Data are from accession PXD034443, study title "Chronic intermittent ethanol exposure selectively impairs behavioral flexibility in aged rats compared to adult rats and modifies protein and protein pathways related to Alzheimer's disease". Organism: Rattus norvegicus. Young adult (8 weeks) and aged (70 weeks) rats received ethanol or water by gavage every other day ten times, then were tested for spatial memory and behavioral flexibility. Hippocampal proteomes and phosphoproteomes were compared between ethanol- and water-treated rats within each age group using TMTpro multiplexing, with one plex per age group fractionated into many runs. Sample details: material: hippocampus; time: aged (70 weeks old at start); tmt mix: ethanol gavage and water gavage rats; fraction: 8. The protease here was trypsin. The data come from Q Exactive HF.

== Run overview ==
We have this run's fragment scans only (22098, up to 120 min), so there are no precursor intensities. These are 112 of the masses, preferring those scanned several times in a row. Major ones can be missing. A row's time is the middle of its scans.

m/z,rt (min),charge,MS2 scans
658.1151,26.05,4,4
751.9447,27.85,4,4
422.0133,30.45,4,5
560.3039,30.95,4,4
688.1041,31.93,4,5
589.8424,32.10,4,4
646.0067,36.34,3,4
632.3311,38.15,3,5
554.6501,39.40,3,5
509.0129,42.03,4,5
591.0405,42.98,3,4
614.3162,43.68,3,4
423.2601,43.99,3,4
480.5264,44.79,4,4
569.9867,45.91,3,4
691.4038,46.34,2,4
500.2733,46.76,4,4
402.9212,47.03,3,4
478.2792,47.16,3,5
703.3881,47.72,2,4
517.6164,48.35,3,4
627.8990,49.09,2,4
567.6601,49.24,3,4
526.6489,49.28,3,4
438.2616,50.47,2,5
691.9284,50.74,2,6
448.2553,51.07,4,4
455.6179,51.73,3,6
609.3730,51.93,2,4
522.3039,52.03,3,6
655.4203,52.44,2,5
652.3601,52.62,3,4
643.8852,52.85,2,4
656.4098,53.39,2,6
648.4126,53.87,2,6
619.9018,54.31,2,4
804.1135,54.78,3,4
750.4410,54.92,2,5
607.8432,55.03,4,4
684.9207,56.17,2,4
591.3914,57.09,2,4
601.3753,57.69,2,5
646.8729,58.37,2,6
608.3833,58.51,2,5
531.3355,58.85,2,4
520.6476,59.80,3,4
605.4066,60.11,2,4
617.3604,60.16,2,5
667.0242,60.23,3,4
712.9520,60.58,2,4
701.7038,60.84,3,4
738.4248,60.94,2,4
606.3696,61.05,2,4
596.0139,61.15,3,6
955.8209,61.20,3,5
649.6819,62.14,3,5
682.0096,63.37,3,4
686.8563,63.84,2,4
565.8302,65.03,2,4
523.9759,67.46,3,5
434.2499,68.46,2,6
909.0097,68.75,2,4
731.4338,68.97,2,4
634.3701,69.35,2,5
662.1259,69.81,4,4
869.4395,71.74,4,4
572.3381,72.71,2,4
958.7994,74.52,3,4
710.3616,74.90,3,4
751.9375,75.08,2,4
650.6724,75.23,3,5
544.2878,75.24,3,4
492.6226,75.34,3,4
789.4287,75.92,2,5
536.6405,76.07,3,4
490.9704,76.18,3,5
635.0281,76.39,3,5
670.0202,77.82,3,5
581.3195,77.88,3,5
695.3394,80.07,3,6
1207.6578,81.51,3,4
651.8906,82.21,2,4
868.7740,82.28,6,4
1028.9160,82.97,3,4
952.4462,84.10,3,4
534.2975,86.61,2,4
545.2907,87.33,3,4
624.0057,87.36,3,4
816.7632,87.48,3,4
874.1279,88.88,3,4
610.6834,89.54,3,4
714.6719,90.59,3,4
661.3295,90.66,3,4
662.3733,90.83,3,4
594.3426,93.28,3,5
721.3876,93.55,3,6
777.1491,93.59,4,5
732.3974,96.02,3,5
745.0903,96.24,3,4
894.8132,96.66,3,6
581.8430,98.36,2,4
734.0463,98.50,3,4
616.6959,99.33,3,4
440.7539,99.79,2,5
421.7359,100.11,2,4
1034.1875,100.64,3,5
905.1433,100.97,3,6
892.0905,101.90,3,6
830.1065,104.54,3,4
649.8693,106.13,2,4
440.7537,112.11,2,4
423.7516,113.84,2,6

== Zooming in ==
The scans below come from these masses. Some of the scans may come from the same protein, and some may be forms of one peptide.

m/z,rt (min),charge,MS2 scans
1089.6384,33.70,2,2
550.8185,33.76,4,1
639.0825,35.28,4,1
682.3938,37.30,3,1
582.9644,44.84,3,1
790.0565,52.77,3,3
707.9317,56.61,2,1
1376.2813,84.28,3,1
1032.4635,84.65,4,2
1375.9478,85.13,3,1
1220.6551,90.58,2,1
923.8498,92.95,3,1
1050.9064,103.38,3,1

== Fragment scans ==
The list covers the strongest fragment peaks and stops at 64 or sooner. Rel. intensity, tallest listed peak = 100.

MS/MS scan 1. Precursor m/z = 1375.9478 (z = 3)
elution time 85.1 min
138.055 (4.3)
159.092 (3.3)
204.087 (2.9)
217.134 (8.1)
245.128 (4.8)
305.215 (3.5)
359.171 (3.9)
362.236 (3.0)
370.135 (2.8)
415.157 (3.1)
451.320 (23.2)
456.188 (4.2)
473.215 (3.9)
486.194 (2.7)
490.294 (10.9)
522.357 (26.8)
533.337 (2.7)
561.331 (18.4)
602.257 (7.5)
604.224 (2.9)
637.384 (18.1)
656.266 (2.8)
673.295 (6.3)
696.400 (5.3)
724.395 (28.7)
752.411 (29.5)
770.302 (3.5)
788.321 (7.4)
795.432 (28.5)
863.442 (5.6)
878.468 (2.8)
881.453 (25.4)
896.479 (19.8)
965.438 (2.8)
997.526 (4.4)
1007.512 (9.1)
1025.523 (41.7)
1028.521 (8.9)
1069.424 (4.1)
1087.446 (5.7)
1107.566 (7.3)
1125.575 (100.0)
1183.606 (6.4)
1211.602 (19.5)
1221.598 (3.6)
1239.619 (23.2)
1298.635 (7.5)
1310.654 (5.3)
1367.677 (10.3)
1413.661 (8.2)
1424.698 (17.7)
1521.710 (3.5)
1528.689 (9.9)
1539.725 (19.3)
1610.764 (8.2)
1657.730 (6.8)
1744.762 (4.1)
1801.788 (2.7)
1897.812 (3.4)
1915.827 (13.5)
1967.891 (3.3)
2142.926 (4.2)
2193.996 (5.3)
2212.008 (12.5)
Fragment assignments:
451.320: y1+
522.357: y2+
637.384: y3+
752.411: y4+
881.453: y5+
1028.521: y6+
1125.575: y7+
1239.619: y8+
1310.654: y9+
1367.677: y10+
1424.698: y11+
362.236: b1+
490.294: b2+
561.331: b3+
724.395: b4+
795.432: b5+
896.479: b6+
1025.523: b7+
1211.602: b8+
1298.635: b9+
1413.661: b10+
1528.689: b11+
1657.730: b12+
1744.762: b13+
1801.788: b14+
1915.827: b15+
863.442: y5-H2O+
1107.566: y7-H2O+
1221.598: y8-H2O+
1521.710: y12-NH3+
2193.996: y19-NH3+
878.468: b6-H2O+
1007.512: b7-H2O+
1897.812: b15-H2O+
2142.926: b17-NH3+
533.337: a3+
696.400: a4+
997.526: a7+
1183.606: a8+
217.134: int PF-CO
245.128: int PF
359.171: int NPF
473.215: int PFGGN
602.257: int PFGGNE
604.224: int PFEDD
159.092: immonium W
305.215: tag ion
Potential peptides: {"(+304.21)-GQAYATEWSDDESGNPFGGNEANGGANPFEDDAK(+304.21)": "99%"}
Protein: Protein kinase C and casein kinase substrate in neurons protein 1 (Pacsin1, Q9Z0W5)

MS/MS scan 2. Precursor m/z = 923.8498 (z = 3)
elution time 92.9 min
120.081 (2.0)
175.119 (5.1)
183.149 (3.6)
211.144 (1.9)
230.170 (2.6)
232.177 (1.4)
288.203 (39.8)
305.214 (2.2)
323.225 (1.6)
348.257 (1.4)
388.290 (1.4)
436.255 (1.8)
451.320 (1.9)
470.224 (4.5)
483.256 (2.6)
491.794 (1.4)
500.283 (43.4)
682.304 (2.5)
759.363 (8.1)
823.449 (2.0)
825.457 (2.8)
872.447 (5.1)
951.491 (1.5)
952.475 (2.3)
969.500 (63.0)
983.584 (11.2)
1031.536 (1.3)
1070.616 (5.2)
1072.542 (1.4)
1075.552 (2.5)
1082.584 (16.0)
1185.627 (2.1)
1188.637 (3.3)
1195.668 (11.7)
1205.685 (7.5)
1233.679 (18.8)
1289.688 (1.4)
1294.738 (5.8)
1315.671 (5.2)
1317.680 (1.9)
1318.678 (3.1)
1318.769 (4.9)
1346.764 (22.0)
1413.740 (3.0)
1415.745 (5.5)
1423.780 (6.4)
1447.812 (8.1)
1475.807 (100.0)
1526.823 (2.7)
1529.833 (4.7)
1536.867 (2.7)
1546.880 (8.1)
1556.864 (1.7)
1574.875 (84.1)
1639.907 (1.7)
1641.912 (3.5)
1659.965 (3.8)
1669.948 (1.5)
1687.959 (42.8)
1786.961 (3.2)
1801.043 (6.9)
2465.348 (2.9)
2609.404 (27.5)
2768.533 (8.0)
Fragment assignments:
175.119: y1+
288.203: y2+
500.283: y4+
759.363: y7+
872.447: y8+
969.500: y9+
1082.584: y10+
1195.668: y11+
1294.738: y12+
1423.780: y13+
1536.867: y14+
1786.961: y16+
951.491: y17++
436.255: b1+
983.584: b3+
1070.616: b4+
1233.679: b5+
1346.764: b6+
1475.807: b7+
1574.875: b8+
1687.959: b9+
1801.043: b10+
483.256: y4-NH3+
952.475: y9-NH3+
1556.864: b8-H2O+
1669.948: b9-H2O+
1205.685: a5+
1318.769: a6+
1447.812: a7+
1546.880: a8+
1659.965: a9+
183.149: int LP-CO
211.144: int LP
470.224: int PLGSD
305.214: tag ion
Potential peptides: {"(+304.21)-MK(+304.21)DSYIEVLLPLGSDPDLR": "99%"}
Protein: Acyl-CoA thioesterase 9 (Acot9, Q5U2X8)

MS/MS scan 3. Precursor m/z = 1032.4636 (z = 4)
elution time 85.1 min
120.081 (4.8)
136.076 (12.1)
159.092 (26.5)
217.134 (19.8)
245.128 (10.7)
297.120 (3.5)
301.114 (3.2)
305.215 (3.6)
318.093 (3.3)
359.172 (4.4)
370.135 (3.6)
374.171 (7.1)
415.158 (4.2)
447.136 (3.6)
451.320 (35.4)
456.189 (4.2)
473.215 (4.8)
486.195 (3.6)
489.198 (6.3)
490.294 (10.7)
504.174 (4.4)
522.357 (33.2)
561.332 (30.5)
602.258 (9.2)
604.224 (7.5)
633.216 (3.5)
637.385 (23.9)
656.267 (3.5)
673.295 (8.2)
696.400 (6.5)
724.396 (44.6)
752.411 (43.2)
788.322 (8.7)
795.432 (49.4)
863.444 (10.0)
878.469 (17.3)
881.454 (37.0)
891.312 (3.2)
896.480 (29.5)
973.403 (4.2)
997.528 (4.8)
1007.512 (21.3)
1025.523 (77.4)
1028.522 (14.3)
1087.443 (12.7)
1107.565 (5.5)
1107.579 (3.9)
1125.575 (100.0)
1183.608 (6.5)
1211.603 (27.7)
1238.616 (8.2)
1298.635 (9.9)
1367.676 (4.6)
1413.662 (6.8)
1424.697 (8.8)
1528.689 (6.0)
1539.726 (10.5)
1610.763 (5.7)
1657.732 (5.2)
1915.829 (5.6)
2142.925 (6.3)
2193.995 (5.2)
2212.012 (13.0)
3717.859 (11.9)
Against scan 1, this peptide measures about 1.00 Da heavier. The peaks in common include scan 1's y2+, y3+, y4+, y5+, y6+, y7+, y10+ and y11+.
Fragment assignments:
451.320: y1+
522.357: y2+
637.385: y3+
752.411: y4+
881.454: y5+
1028.522: y6+
1125.575: y7+
1367.676: y10+
1424.697: y11+
1539.726: y12+
1610.763: y13+
2212.012: y19+
490.294: b2+
561.332: b3+
724.396: b4+
795.432: b5+
896.480: b6+
1025.523: b7+
1211.603: b8+
1298.635: b9+
1413.662: b10+
1528.689: b11+
1657.732: b12+
1915.829: b15+
863.444: y5-H2O+
1107.565: y7-H2O+
2193.995: y19-H2O+
878.469: b6-H2O+
1007.512: b7-H2O+
2142.925: b17-NH3+
696.400: a4+
997.528: a7+
1183.608: a8+
217.134: int PF-CO
245.128: int PF
301.114: int GNE
318.093: int SDD
359.172: int NPF
374.171: int PFE
447.136: int SDDE
473.215: int PFGGN
489.198: int PFED
504.174: int WSDD
602.258: int PFGGNE
604.224: int PFEDD
120.081: immonium F
136.076: immonium Y
159.092: immonium W
305.215: tag ion
Potential peptides: {"(+304.21)-GQAYATEWSDDESGNPFGGNEAN(+0.98)GGANPFEDDAK(+304.21)": "98%"}
Protein: Protein kinase C and casein kinase substrate in neurons protein 1 (Pacsin1, Q9Z0W5)

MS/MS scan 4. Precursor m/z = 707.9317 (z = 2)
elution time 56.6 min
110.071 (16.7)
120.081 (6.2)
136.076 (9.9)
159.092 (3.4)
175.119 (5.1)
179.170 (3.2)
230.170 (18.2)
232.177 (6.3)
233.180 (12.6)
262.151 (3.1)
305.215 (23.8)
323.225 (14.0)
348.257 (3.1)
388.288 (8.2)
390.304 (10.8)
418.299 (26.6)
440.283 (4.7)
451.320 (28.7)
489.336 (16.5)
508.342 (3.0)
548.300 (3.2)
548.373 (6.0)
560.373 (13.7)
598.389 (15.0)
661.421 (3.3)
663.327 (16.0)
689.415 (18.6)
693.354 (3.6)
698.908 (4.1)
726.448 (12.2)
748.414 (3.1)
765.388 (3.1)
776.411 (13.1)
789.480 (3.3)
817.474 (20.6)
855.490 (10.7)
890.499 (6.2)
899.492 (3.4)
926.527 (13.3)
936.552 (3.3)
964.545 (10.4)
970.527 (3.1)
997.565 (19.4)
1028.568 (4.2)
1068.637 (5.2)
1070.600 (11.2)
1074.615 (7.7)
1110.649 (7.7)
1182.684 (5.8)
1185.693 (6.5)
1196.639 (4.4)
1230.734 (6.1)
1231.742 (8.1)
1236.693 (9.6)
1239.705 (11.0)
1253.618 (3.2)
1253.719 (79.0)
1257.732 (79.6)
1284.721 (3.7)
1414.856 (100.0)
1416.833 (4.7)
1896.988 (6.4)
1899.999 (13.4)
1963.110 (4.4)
Fragment assignments:
451.320: y1+
598.389: y2+
726.448: y3+
855.490: y4+
926.527: y5+
997.565: y6+
418.299: b1+
489.336: b2+
560.373: b3+
689.415: b4+
817.474: b5+
964.545: b6+
390.304: a1+
661.421: a4+
789.480: a5+
936.552: a6+
1414.856: parent+
120.081: immonium F
305.215: tag ion
Potential peptides: {"(+304.21)-LAAEQFK(+304.21)": "99%"}
Protein: A-kinase anchor protein 8 (Akap8, Q63014)

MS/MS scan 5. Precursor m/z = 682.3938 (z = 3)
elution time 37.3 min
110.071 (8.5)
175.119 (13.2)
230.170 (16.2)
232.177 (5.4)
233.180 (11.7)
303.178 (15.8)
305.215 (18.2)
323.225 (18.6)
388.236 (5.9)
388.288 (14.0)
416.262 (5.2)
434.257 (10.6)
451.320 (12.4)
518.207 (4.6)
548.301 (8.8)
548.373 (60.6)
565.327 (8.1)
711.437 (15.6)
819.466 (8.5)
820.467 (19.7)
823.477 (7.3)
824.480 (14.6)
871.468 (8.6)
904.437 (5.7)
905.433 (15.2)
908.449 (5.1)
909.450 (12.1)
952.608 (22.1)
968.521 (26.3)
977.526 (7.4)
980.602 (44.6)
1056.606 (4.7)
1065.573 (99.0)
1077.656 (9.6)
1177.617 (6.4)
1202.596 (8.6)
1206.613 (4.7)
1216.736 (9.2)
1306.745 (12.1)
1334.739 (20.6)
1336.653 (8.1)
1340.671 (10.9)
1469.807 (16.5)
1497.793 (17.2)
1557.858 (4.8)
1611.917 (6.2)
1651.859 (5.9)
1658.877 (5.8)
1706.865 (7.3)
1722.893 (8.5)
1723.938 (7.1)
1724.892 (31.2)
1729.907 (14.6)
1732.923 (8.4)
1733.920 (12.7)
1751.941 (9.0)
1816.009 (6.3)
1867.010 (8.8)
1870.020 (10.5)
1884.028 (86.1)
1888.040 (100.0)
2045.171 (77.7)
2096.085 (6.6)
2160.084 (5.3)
Fragment assignments:
451.320: y1+
548.373: y2+
711.437: y3+
871.468: y4+
968.521: y5+
1065.573: y6+
1611.917: y8+
434.257: b1+
548.301: b2+
980.602: b3+
1077.656: b4+
1334.739: b6+
1497.793: b7+
952.608: a3+
1306.745: a6+
1469.807: a7+
2045.171: parent+
518.207: int PPC(+57.02)Y
305.215: tag ion
Potential peptides: {"(+304.21)-ENK(+304.21)PPC(+57.02)YPK(+304.21)": "99%"}
Protein: Ubiquitin carboxyl-terminal hydrolase 8 (Usp8, D3ZN39)

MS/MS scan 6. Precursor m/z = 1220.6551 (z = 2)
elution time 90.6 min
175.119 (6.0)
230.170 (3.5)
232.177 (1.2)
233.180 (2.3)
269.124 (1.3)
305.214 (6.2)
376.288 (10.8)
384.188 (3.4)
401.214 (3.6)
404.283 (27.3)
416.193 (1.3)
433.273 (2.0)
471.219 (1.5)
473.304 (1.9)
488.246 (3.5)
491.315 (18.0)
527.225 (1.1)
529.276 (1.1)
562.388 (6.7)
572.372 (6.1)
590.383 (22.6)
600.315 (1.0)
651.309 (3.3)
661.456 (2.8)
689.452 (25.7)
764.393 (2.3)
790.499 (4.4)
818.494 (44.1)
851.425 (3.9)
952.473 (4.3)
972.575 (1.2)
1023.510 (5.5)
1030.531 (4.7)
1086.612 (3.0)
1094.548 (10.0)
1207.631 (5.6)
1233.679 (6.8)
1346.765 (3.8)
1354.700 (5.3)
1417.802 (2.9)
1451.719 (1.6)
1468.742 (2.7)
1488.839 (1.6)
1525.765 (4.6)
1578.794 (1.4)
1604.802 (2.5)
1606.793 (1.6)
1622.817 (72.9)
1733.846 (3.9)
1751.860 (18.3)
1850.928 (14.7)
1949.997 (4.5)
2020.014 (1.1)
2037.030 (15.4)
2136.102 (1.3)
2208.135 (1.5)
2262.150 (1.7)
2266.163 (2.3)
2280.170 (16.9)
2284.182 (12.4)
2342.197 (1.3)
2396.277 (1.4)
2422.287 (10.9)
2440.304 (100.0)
Fragment assignments:
175.119: y1+
401.214: y3+
488.246: y4+
651.309: y5+
764.393: y6+
851.425: y7+
952.473: y8+
1023.510: y9+
1094.548: y10+
1207.631: y11+
1354.700: y12+
1468.742: y13+
1525.765: y14+
1622.817: y15+
1751.860: y16+
1850.928: y17+
1949.997: y18+
2037.030: y19+
404.283: b1+
491.315: b2+
590.383: b3+
689.452: b4+
818.494: b5+
972.575: b7+
1086.612: b8+
1233.679: b9+
1346.765: b10+
1417.802: b11+
1488.839: b12+
384.188: y3-NH3+
471.219: y4-NH3+
1451.719: y13-NH3+
1604.802: y15-H2O+
1733.846: y16-H2O+
2020.014: y19-NH3+
473.304: b2-H2O+
572.372: b3-H2O+
376.288: a1+
562.388: a3+
661.456: a4+
790.499: a5+
2440.304: parent+
269.124: int PGN
416.193: int PGNF
529.276: int PGNFI
600.315: int PGNFIA
305.214: tag ion
Potential peptides: {"(+304.21)-VSVVEPGNFIAATSLYSPER": "99%"}
Protein: D-beta-hydroxybutyrate dehydrogenase, mitochondrial (Bdh1, P29147)

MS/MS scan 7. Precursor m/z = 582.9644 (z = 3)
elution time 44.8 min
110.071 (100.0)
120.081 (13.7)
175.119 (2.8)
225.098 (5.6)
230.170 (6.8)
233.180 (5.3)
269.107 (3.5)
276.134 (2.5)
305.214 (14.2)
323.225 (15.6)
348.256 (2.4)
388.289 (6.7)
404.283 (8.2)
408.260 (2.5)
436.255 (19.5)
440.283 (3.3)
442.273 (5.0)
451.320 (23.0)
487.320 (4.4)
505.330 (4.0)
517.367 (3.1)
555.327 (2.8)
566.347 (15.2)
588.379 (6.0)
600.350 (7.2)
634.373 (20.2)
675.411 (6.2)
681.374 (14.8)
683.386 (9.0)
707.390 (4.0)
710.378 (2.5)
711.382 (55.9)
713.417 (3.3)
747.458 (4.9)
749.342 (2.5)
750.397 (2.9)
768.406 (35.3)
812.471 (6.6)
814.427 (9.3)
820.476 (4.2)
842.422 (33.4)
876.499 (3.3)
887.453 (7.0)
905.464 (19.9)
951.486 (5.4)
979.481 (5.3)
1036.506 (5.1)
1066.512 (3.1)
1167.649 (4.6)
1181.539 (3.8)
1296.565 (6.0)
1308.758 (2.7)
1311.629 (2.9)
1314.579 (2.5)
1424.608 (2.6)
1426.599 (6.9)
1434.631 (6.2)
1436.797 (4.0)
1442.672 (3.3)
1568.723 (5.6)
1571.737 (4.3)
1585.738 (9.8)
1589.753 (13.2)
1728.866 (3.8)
Fragment assignments:
451.320: y1+
566.347: y2+
681.374: y3+
768.406: y4+
905.464: y5+
1036.506: y6+
1311.629: y8+
436.255: b1+
711.382: b3+
842.422: b4+
979.481: b5+
1066.512: b6+
1181.539: b7+
1296.565: b8+
750.397: y4-H2O+
887.453: y5-H2O+
408.260: a1+
555.327: a2+
683.386: a3+
814.427: a4+
951.486: a5+
225.098: int HS
269.107: int MH
276.134: int FQ
110.071: immonium H
120.081: immonium F
305.214: tag ion
Potential peptides: {"(+304.21)-MFQMHSDDK(+304.21)": "99%"}
Protein: Acyl-CoA thioesterase 9 (Acot9, Q5U2X8)

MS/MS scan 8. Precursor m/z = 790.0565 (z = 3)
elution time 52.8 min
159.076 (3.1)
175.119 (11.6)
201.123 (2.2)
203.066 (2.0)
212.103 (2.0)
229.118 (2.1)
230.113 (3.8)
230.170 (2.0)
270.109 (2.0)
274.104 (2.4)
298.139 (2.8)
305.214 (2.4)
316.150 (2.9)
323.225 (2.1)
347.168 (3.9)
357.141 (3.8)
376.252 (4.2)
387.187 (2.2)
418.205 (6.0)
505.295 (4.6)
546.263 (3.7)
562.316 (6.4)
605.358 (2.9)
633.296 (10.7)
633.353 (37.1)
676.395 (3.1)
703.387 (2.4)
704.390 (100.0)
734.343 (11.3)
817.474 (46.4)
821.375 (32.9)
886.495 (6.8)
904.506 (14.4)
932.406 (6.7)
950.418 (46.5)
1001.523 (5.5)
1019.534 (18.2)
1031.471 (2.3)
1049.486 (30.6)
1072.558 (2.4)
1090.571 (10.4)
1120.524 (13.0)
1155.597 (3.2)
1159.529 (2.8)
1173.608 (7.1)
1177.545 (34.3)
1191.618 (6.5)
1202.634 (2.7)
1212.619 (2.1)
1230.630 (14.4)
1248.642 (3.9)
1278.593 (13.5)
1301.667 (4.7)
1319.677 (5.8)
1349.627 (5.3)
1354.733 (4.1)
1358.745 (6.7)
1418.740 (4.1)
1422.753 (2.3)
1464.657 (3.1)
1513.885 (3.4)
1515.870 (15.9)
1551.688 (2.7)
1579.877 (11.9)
Fragment assignments:
175.119: y1+
347.168: y3+
418.205: y4+
546.263: y5+
633.296: y6+
734.343: y7+
821.375: y8+
950.418: y9+
1049.486: y10+
1120.524: y11+
1177.545: y12+
1278.593: y13+
1349.627: y14+
1464.657: y15+
1551.688: y16+
376.252: b1+
505.295: b2+
562.316: b3+
633.353: b4+
704.390: b5+
817.474: b6+
904.506: b7+
1019.534: b8+
1090.571: b9+
1191.618: b10+
1248.642: b11+
1319.677: b12+
1418.740: b13+
932.406: y9-H2O+
1031.471: y10-H2O+
1159.529: y12-H2O+
886.495: b7-H2O+
1001.523: b8-H2O+
1072.558: b9-H2O+
1173.608: b10-H2O+
1230.630: b11-H2O+
1301.667: b12-H2O+
605.358: a4+
676.395: a5+
159.076: int TG
201.123: int LS
203.066: int SN(+0.98)
212.103: int ATG-H2O
229.118: int VE
230.113: int ATG
274.104: int SN(+0.98)A
298.139: int LSN(+0.98)-H2O
316.150: int LSN(+0.98)
387.187: int ALSN(+0.98)
305.214: tag ion
Potential peptides: {"(+304.21)-AEGAALSN(+0.98)ATGAVESTSQAGDR": "99%"}
Protein: Protein kinase C and casein kinase substrate in neurons protein 1 (Pacsin1, Q9Z0W5)

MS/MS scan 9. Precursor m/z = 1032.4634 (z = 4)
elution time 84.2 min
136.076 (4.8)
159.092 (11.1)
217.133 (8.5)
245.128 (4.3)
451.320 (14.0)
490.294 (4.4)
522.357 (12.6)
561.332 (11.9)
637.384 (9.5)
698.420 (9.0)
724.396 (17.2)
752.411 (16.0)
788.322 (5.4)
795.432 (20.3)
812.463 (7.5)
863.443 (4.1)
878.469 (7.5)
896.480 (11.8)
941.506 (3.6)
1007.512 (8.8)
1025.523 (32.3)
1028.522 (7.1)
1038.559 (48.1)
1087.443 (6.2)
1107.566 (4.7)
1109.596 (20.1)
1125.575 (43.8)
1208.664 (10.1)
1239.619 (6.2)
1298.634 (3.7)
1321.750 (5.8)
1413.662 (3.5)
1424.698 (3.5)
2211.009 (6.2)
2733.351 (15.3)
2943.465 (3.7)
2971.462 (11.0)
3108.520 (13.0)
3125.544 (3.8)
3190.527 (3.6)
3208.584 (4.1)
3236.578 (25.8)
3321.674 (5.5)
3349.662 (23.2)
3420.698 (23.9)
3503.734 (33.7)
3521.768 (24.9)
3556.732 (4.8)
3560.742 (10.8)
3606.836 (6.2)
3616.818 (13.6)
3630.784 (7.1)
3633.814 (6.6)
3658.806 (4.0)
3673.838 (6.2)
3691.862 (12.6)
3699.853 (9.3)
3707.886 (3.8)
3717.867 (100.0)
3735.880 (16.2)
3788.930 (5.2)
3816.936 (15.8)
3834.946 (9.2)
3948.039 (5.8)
Same precursor as scan 3. Shared peaks include scan 3's b10+, y1+, y2+, y3+, y4+, y6+, y7+ and y11+.
Fragment assignments:
451.320: y1+
522.357: y2+
637.384: y3+
752.411: y4+
1028.522: y6+
1125.575: y7+
1239.619: y8+
1424.698: y11+
490.294: b2+
561.332: b3+
724.396: b4+
795.432: b5+
896.480: b6+
1025.523: b7+
1298.634: b9+
1413.662: b10+
863.443: y5-H2O+
1107.566: y7-H2O+
878.469: b6-H2O+
1007.512: b7-H2O+
136.076: immonium Y
159.092: immonium W
Potential peptides: {"(+304.21)-GQAYATEWSDDESGNPFGGNEAN(+0.98)GGANPFEDDAK(+304.21)": "60%", "(+304.21)-GQAYATEWSDDESGN(+0.98)PFGGNEANGGANPFEDDAK(+304.21)": "15%", "(+304.21)-GQAYATEWSDDESGNPFGGN(+0.98)EANGGANPFEDDAK(+304.21)": "10%"}
Protein: Protein kinase C and casein kinase substrate in neurons protein 1 (Pacsin1, Q9Z0W5)

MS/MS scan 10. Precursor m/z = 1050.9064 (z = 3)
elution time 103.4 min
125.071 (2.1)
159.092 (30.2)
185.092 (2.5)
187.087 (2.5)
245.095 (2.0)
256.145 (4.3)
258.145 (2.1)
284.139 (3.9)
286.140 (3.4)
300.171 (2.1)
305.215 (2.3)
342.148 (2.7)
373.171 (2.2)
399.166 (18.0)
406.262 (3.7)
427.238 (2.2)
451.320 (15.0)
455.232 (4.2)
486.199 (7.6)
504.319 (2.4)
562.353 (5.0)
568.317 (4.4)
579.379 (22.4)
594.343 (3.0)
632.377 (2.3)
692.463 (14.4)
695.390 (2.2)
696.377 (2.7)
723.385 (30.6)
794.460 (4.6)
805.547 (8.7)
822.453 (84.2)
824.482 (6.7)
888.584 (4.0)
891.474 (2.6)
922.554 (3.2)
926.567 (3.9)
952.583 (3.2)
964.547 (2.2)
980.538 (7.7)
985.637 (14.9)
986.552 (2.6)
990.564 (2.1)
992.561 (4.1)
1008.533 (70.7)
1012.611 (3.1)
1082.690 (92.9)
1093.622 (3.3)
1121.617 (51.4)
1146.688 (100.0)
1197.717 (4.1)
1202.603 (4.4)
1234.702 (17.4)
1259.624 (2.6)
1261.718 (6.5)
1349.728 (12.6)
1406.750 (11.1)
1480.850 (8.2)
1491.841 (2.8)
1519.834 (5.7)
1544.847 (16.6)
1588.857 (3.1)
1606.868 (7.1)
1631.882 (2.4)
Fragment assignments:
451.320: y1+
579.379: y2+
692.463: y3+
805.547: y4+
952.583: y5+
1146.688: y7+
1261.718: y8+
1544.847: y10+
1631.882: y11+
406.262: b1+
594.343: b3+
723.385: b4+
822.453: b5+
1008.533: b6+
1121.617: b7+
1234.702: b8+
1349.728: b9+
1406.750: b10+
1519.834: b11+
1606.868: b12+
562.353: y2-NH3+
888.584: y5-CH4SO+
985.637: y6-CH4SO+
1082.690: y7-CH4SO+
1197.717: y8-CH4SO+
1480.850: y10-CH4SO+
1588.857: b12-H2O+
695.390: a4+
794.460: a5+
980.538: a6+
1093.622: a7+
1491.841: a11+
185.092: int SP
245.095: int PM(+15.99)
256.145: int PW-CO
258.145: int GLS
284.139: int PW
286.140: int IDG
300.171: int WL
342.148: int PPM(+15.99)
373.171: int DGLS
399.166: int PWD
455.232: int PPM(+15.99)L
486.199: int SPWD
568.317: int PPM(+15.99)LI
696.377: int PPM(+15.99)LIQ
159.092: immonium W
305.215: tag ion
Potential peptides: {"(+304.21)-TTSEVWLIDGLSPWDPPM(+15.99)LIQK(+304.21)": "99%"}
Protein: Prolyl endopeptidase-like (Prepl, Q5HZA6)

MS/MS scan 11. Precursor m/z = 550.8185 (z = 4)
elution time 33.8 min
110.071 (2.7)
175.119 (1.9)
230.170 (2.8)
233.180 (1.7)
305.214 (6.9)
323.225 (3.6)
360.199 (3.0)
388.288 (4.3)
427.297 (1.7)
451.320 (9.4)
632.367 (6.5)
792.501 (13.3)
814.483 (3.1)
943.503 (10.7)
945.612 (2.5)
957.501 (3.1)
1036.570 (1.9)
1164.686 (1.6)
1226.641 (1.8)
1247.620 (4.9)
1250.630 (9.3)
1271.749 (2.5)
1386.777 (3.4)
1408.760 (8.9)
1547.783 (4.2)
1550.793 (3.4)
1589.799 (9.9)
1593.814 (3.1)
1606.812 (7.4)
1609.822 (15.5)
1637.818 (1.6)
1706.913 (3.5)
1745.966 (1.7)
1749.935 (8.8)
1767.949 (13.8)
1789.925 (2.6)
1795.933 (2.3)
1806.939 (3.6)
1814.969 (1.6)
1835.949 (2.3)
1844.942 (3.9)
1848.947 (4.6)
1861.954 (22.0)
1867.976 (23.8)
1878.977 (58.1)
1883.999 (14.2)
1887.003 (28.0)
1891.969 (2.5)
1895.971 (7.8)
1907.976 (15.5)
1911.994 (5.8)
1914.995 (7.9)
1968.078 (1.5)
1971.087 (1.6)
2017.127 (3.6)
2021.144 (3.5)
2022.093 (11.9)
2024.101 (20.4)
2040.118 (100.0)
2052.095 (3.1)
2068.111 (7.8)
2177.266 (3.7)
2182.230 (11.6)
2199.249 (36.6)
Fragment assignments:
451.320: y1+
792.501: y4+
1036.570: y6+
1164.686: b4+
1408.760: b6+
1749.935: b9+
305.214: tag ion
Potential peptides: {"(+304.21)-YLK(+304.21)EEDANRK(+304.21) plus a sodium ion in place of a proton (+21.982 Da), site not determined": "40%"}
Protein: Cell adhesion molecule 2 (Cadm2, Q1WIM2), if the peptide is right

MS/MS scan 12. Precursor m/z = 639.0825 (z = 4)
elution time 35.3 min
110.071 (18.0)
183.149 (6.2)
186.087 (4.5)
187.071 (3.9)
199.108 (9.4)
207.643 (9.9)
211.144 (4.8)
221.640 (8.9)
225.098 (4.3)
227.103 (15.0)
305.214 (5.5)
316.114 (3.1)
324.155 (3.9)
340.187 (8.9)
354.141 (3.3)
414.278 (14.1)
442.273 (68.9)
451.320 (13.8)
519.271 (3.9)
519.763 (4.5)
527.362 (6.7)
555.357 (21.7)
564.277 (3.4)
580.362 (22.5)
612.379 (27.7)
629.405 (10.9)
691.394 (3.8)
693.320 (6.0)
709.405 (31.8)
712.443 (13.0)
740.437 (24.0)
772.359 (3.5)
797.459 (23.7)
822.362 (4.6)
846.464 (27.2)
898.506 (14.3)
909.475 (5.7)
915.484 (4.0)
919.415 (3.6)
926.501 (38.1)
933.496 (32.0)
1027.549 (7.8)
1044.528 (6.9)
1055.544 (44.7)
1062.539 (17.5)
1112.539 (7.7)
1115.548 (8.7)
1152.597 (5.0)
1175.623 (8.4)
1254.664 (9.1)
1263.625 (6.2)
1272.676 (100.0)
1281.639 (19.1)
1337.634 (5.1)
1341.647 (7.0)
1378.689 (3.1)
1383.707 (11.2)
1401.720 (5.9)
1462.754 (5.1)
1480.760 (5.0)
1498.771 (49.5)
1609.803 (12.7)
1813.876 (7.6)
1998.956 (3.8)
Fragment assignments:
451.320: y1+
580.362: y2+
709.405: y3+
846.464: y4+
933.496: y5+
1062.539: y6+
1175.623: y7+
1272.676: y8+
1401.720: y9+
1498.771: y10+
1813.876: y13+
1998.956: y15+
442.273: b1+
221.640: b1++
555.357: b2+
612.379: b3+
740.437: b4+
797.459: b5+
926.501: b6+
1055.544: b7+
1152.597: b8+
1281.639: b9+
1378.689: b10+
691.394: y3-H2O+
915.484: y5-H2O+
1044.528: y6-H2O+
1254.664: y8-H2O+
1383.707: y9-H2O+
1480.760: y10-H2O+
1609.803: y11-H2O+
909.475: b6-NH3+
519.271: b7-H2O++
519.763: b7-NH3++
1263.625: b9-H2O+
414.278: a1+
527.362: a2+
712.443: a4+
898.506: a6+
1027.549: a7+
183.149: int PL-CO
186.087: int GQ
187.071: int GE
199.108: int EP-CO
211.144: int PL
225.098: int SH
227.103: int EP
316.114: int GEE
324.155: int PEP
340.187: int EPL
354.141: int ESH
564.277: int PLESH
693.320: int PLESHE
110.071: immonium H
305.214: tag ion
Potential peptides: {"(+304.21)-HIGQGEEPEPLESHEEK(+304.21)": "99%"}
Protein: Capping protein inhibiting regulator of actin dynamics (Cracd, A0ABK0LCY4)

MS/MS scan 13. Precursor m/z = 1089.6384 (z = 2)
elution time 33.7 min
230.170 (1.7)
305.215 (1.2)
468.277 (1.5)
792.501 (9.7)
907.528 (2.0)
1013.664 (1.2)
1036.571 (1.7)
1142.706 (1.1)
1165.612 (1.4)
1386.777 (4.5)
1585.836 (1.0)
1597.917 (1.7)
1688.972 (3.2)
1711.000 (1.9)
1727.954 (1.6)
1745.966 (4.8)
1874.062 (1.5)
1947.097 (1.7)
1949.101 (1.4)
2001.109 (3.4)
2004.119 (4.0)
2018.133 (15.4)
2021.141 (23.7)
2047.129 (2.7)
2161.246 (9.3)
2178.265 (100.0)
Fragment assignments:
792.501: y4+
907.528: y5+
1036.571: y6+
1165.612: y7+
1597.917: y8+
1711.000: y9+
468.277: b1+
1013.664: b3+
1142.706: b4+
1386.777: b6+
1727.954: b9+
2178.265: parent+
305.215: tag ion
Potential peptides: {"(+304.21)-YLK(+304.21)EEDANRK(+304.21)": "90%"}
Protein: Cell adhesion molecule 2 (Cadm2, Q1WIM2)

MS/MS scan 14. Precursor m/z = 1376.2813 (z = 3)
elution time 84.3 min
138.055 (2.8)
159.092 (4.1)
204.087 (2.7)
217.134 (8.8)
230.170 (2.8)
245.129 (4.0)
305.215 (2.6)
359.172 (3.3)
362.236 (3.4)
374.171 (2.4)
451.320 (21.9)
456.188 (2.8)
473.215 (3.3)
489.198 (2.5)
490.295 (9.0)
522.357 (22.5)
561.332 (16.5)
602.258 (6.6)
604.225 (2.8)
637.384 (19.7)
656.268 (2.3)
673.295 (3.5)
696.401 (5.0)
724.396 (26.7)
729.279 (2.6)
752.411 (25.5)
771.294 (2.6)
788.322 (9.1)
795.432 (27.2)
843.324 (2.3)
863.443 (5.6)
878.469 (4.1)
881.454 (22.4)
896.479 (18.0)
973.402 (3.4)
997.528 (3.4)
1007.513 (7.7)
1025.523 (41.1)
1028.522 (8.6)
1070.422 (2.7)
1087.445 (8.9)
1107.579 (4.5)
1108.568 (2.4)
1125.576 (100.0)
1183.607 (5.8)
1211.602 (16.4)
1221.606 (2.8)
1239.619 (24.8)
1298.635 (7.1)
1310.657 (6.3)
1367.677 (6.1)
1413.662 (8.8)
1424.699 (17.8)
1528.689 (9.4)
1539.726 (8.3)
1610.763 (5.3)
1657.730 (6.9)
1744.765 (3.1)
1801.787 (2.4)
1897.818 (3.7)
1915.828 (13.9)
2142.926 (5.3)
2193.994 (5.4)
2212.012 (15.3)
Same neutral mass as scan 3, in a different charge state. Shared peaks include that scan's y5+, y6+, y7+, y10+, y11+, y12+, y13+ and y19+.
Fragment assignments:
451.320: y1+
522.357: y2+
637.384: y3+
752.411: y4+
881.454: y5+
1028.522: y6+
1125.576: y7+
1239.619: y8+
1310.657: y9+
1367.677: y10+
1424.699: y11+
1539.726: y12+
1610.763: y13+
2212.012: y19+
362.236: b1+
490.295: b2+
561.332: b3+
724.396: b4+
795.432: b5+
896.479: b6+
1025.523: b7+
1211.602: b8+
1298.635: b9+
1413.662: b10+
1528.689: b11+
1657.730: b12+
1744.765: b13+
1801.787: b14+
1915.828: b15+
863.443: y5-H2O+
1221.606: y8-H2O+
2193.994: y19-H2O+
878.469: b6-H2O+
1007.513: b7-H2O+
1897.818: b15-H2O+
2142.926: b17-NH3+
696.401: a4+
997.528: a7+
1183.607: a8+
217.134: int PF-CO
245.129: int PF
359.172: int NPF
374.171: int PFE
473.215: int PFGGN
489.198: int PFED
602.258: int PFGGNE
604.225: int PFEDD
159.092: immonium W
305.215: tag ion
Potential peptides: {"(+304.21)-GQAYATEWSDDESGNPFGGNEAN(+0.98)GGANPFEDDAK(+304.21)": "99%"}
Protein: Protein kinase C and casein kinase substrate in neurons protein 1 (Pacsin1, Q9Z0W5)

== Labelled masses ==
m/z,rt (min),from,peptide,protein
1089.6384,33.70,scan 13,(+304.21)-YLK(+304.21)EEDANRK(+304.21),Cadm2
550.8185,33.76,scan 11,"(+304.21)-YLK(+304.21)EEDANRK(+304.21) and a sodium ion in place of a proton (+21.982 Da), position not fixed by the fragments (only a guess)","Cadm2, if the peptide is right"
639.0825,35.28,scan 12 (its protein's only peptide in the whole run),(+304.21)-HIGQGEEPEPLESHEEK(+304.21),Cracd (rests on one peptide)
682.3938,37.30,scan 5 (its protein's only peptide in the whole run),(+304.21)-ENK(+304.21)PPC(+57.02)YPK(+304.21),Usp8 (rests on one peptide)
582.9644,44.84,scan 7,(+304.21)-MFQMHSDDK(+304.21),Acot9
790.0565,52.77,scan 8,(+304.21)-AEGAALSN(+0.98)ATGAVESTSQAGDR,Pacsin1
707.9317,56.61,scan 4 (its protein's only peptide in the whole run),(+304.21)-LAAEQFK(+304.21),Akap8 (rests on one peptide)
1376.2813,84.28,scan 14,(+304.21)-GQAYATEWSDDESGNPFGGNEAN(+0.98)GGANPFEDDAK(+304.21),Pacsin1
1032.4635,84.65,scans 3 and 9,(+304.21)-GQAYATEWSDDESGNPFGGNEAN(+0.98)GGANPFEDDAK(+304.21),Pacsin1
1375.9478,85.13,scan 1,(+304.21)-GQAYATEWSDDESGNPFGGNEANGGANPFEDDAK(+304.21),Pacsin1
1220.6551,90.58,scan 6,(+304.21)-VSVVEPGNFIAATSLYSPER,Bdh1
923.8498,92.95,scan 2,(+304.21)-MK(+304.21)DSYIEVLLPLGSDPDLR,Acot9
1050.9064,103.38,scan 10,(+304.21)-TTSEVWLIDGLSPWDPPM(+15.99)LIQK(+304.21),Prepl

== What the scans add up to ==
- Scans 1, 3, 8, 9 and 14: 2 peptides of Protein kinase C and casein kinase substrate in neurons protein 1 (Pacsin1, Q9Z0W5). These scans cover residues 320-341 and 350-383 of its 441 residues.
- Scans 2 and 7: 2 peptides of Acyl-CoA thioesterase 9 (Acot9, Q5U2X8). These scans cover residues 82-100 and 184-192 of its 439 residues.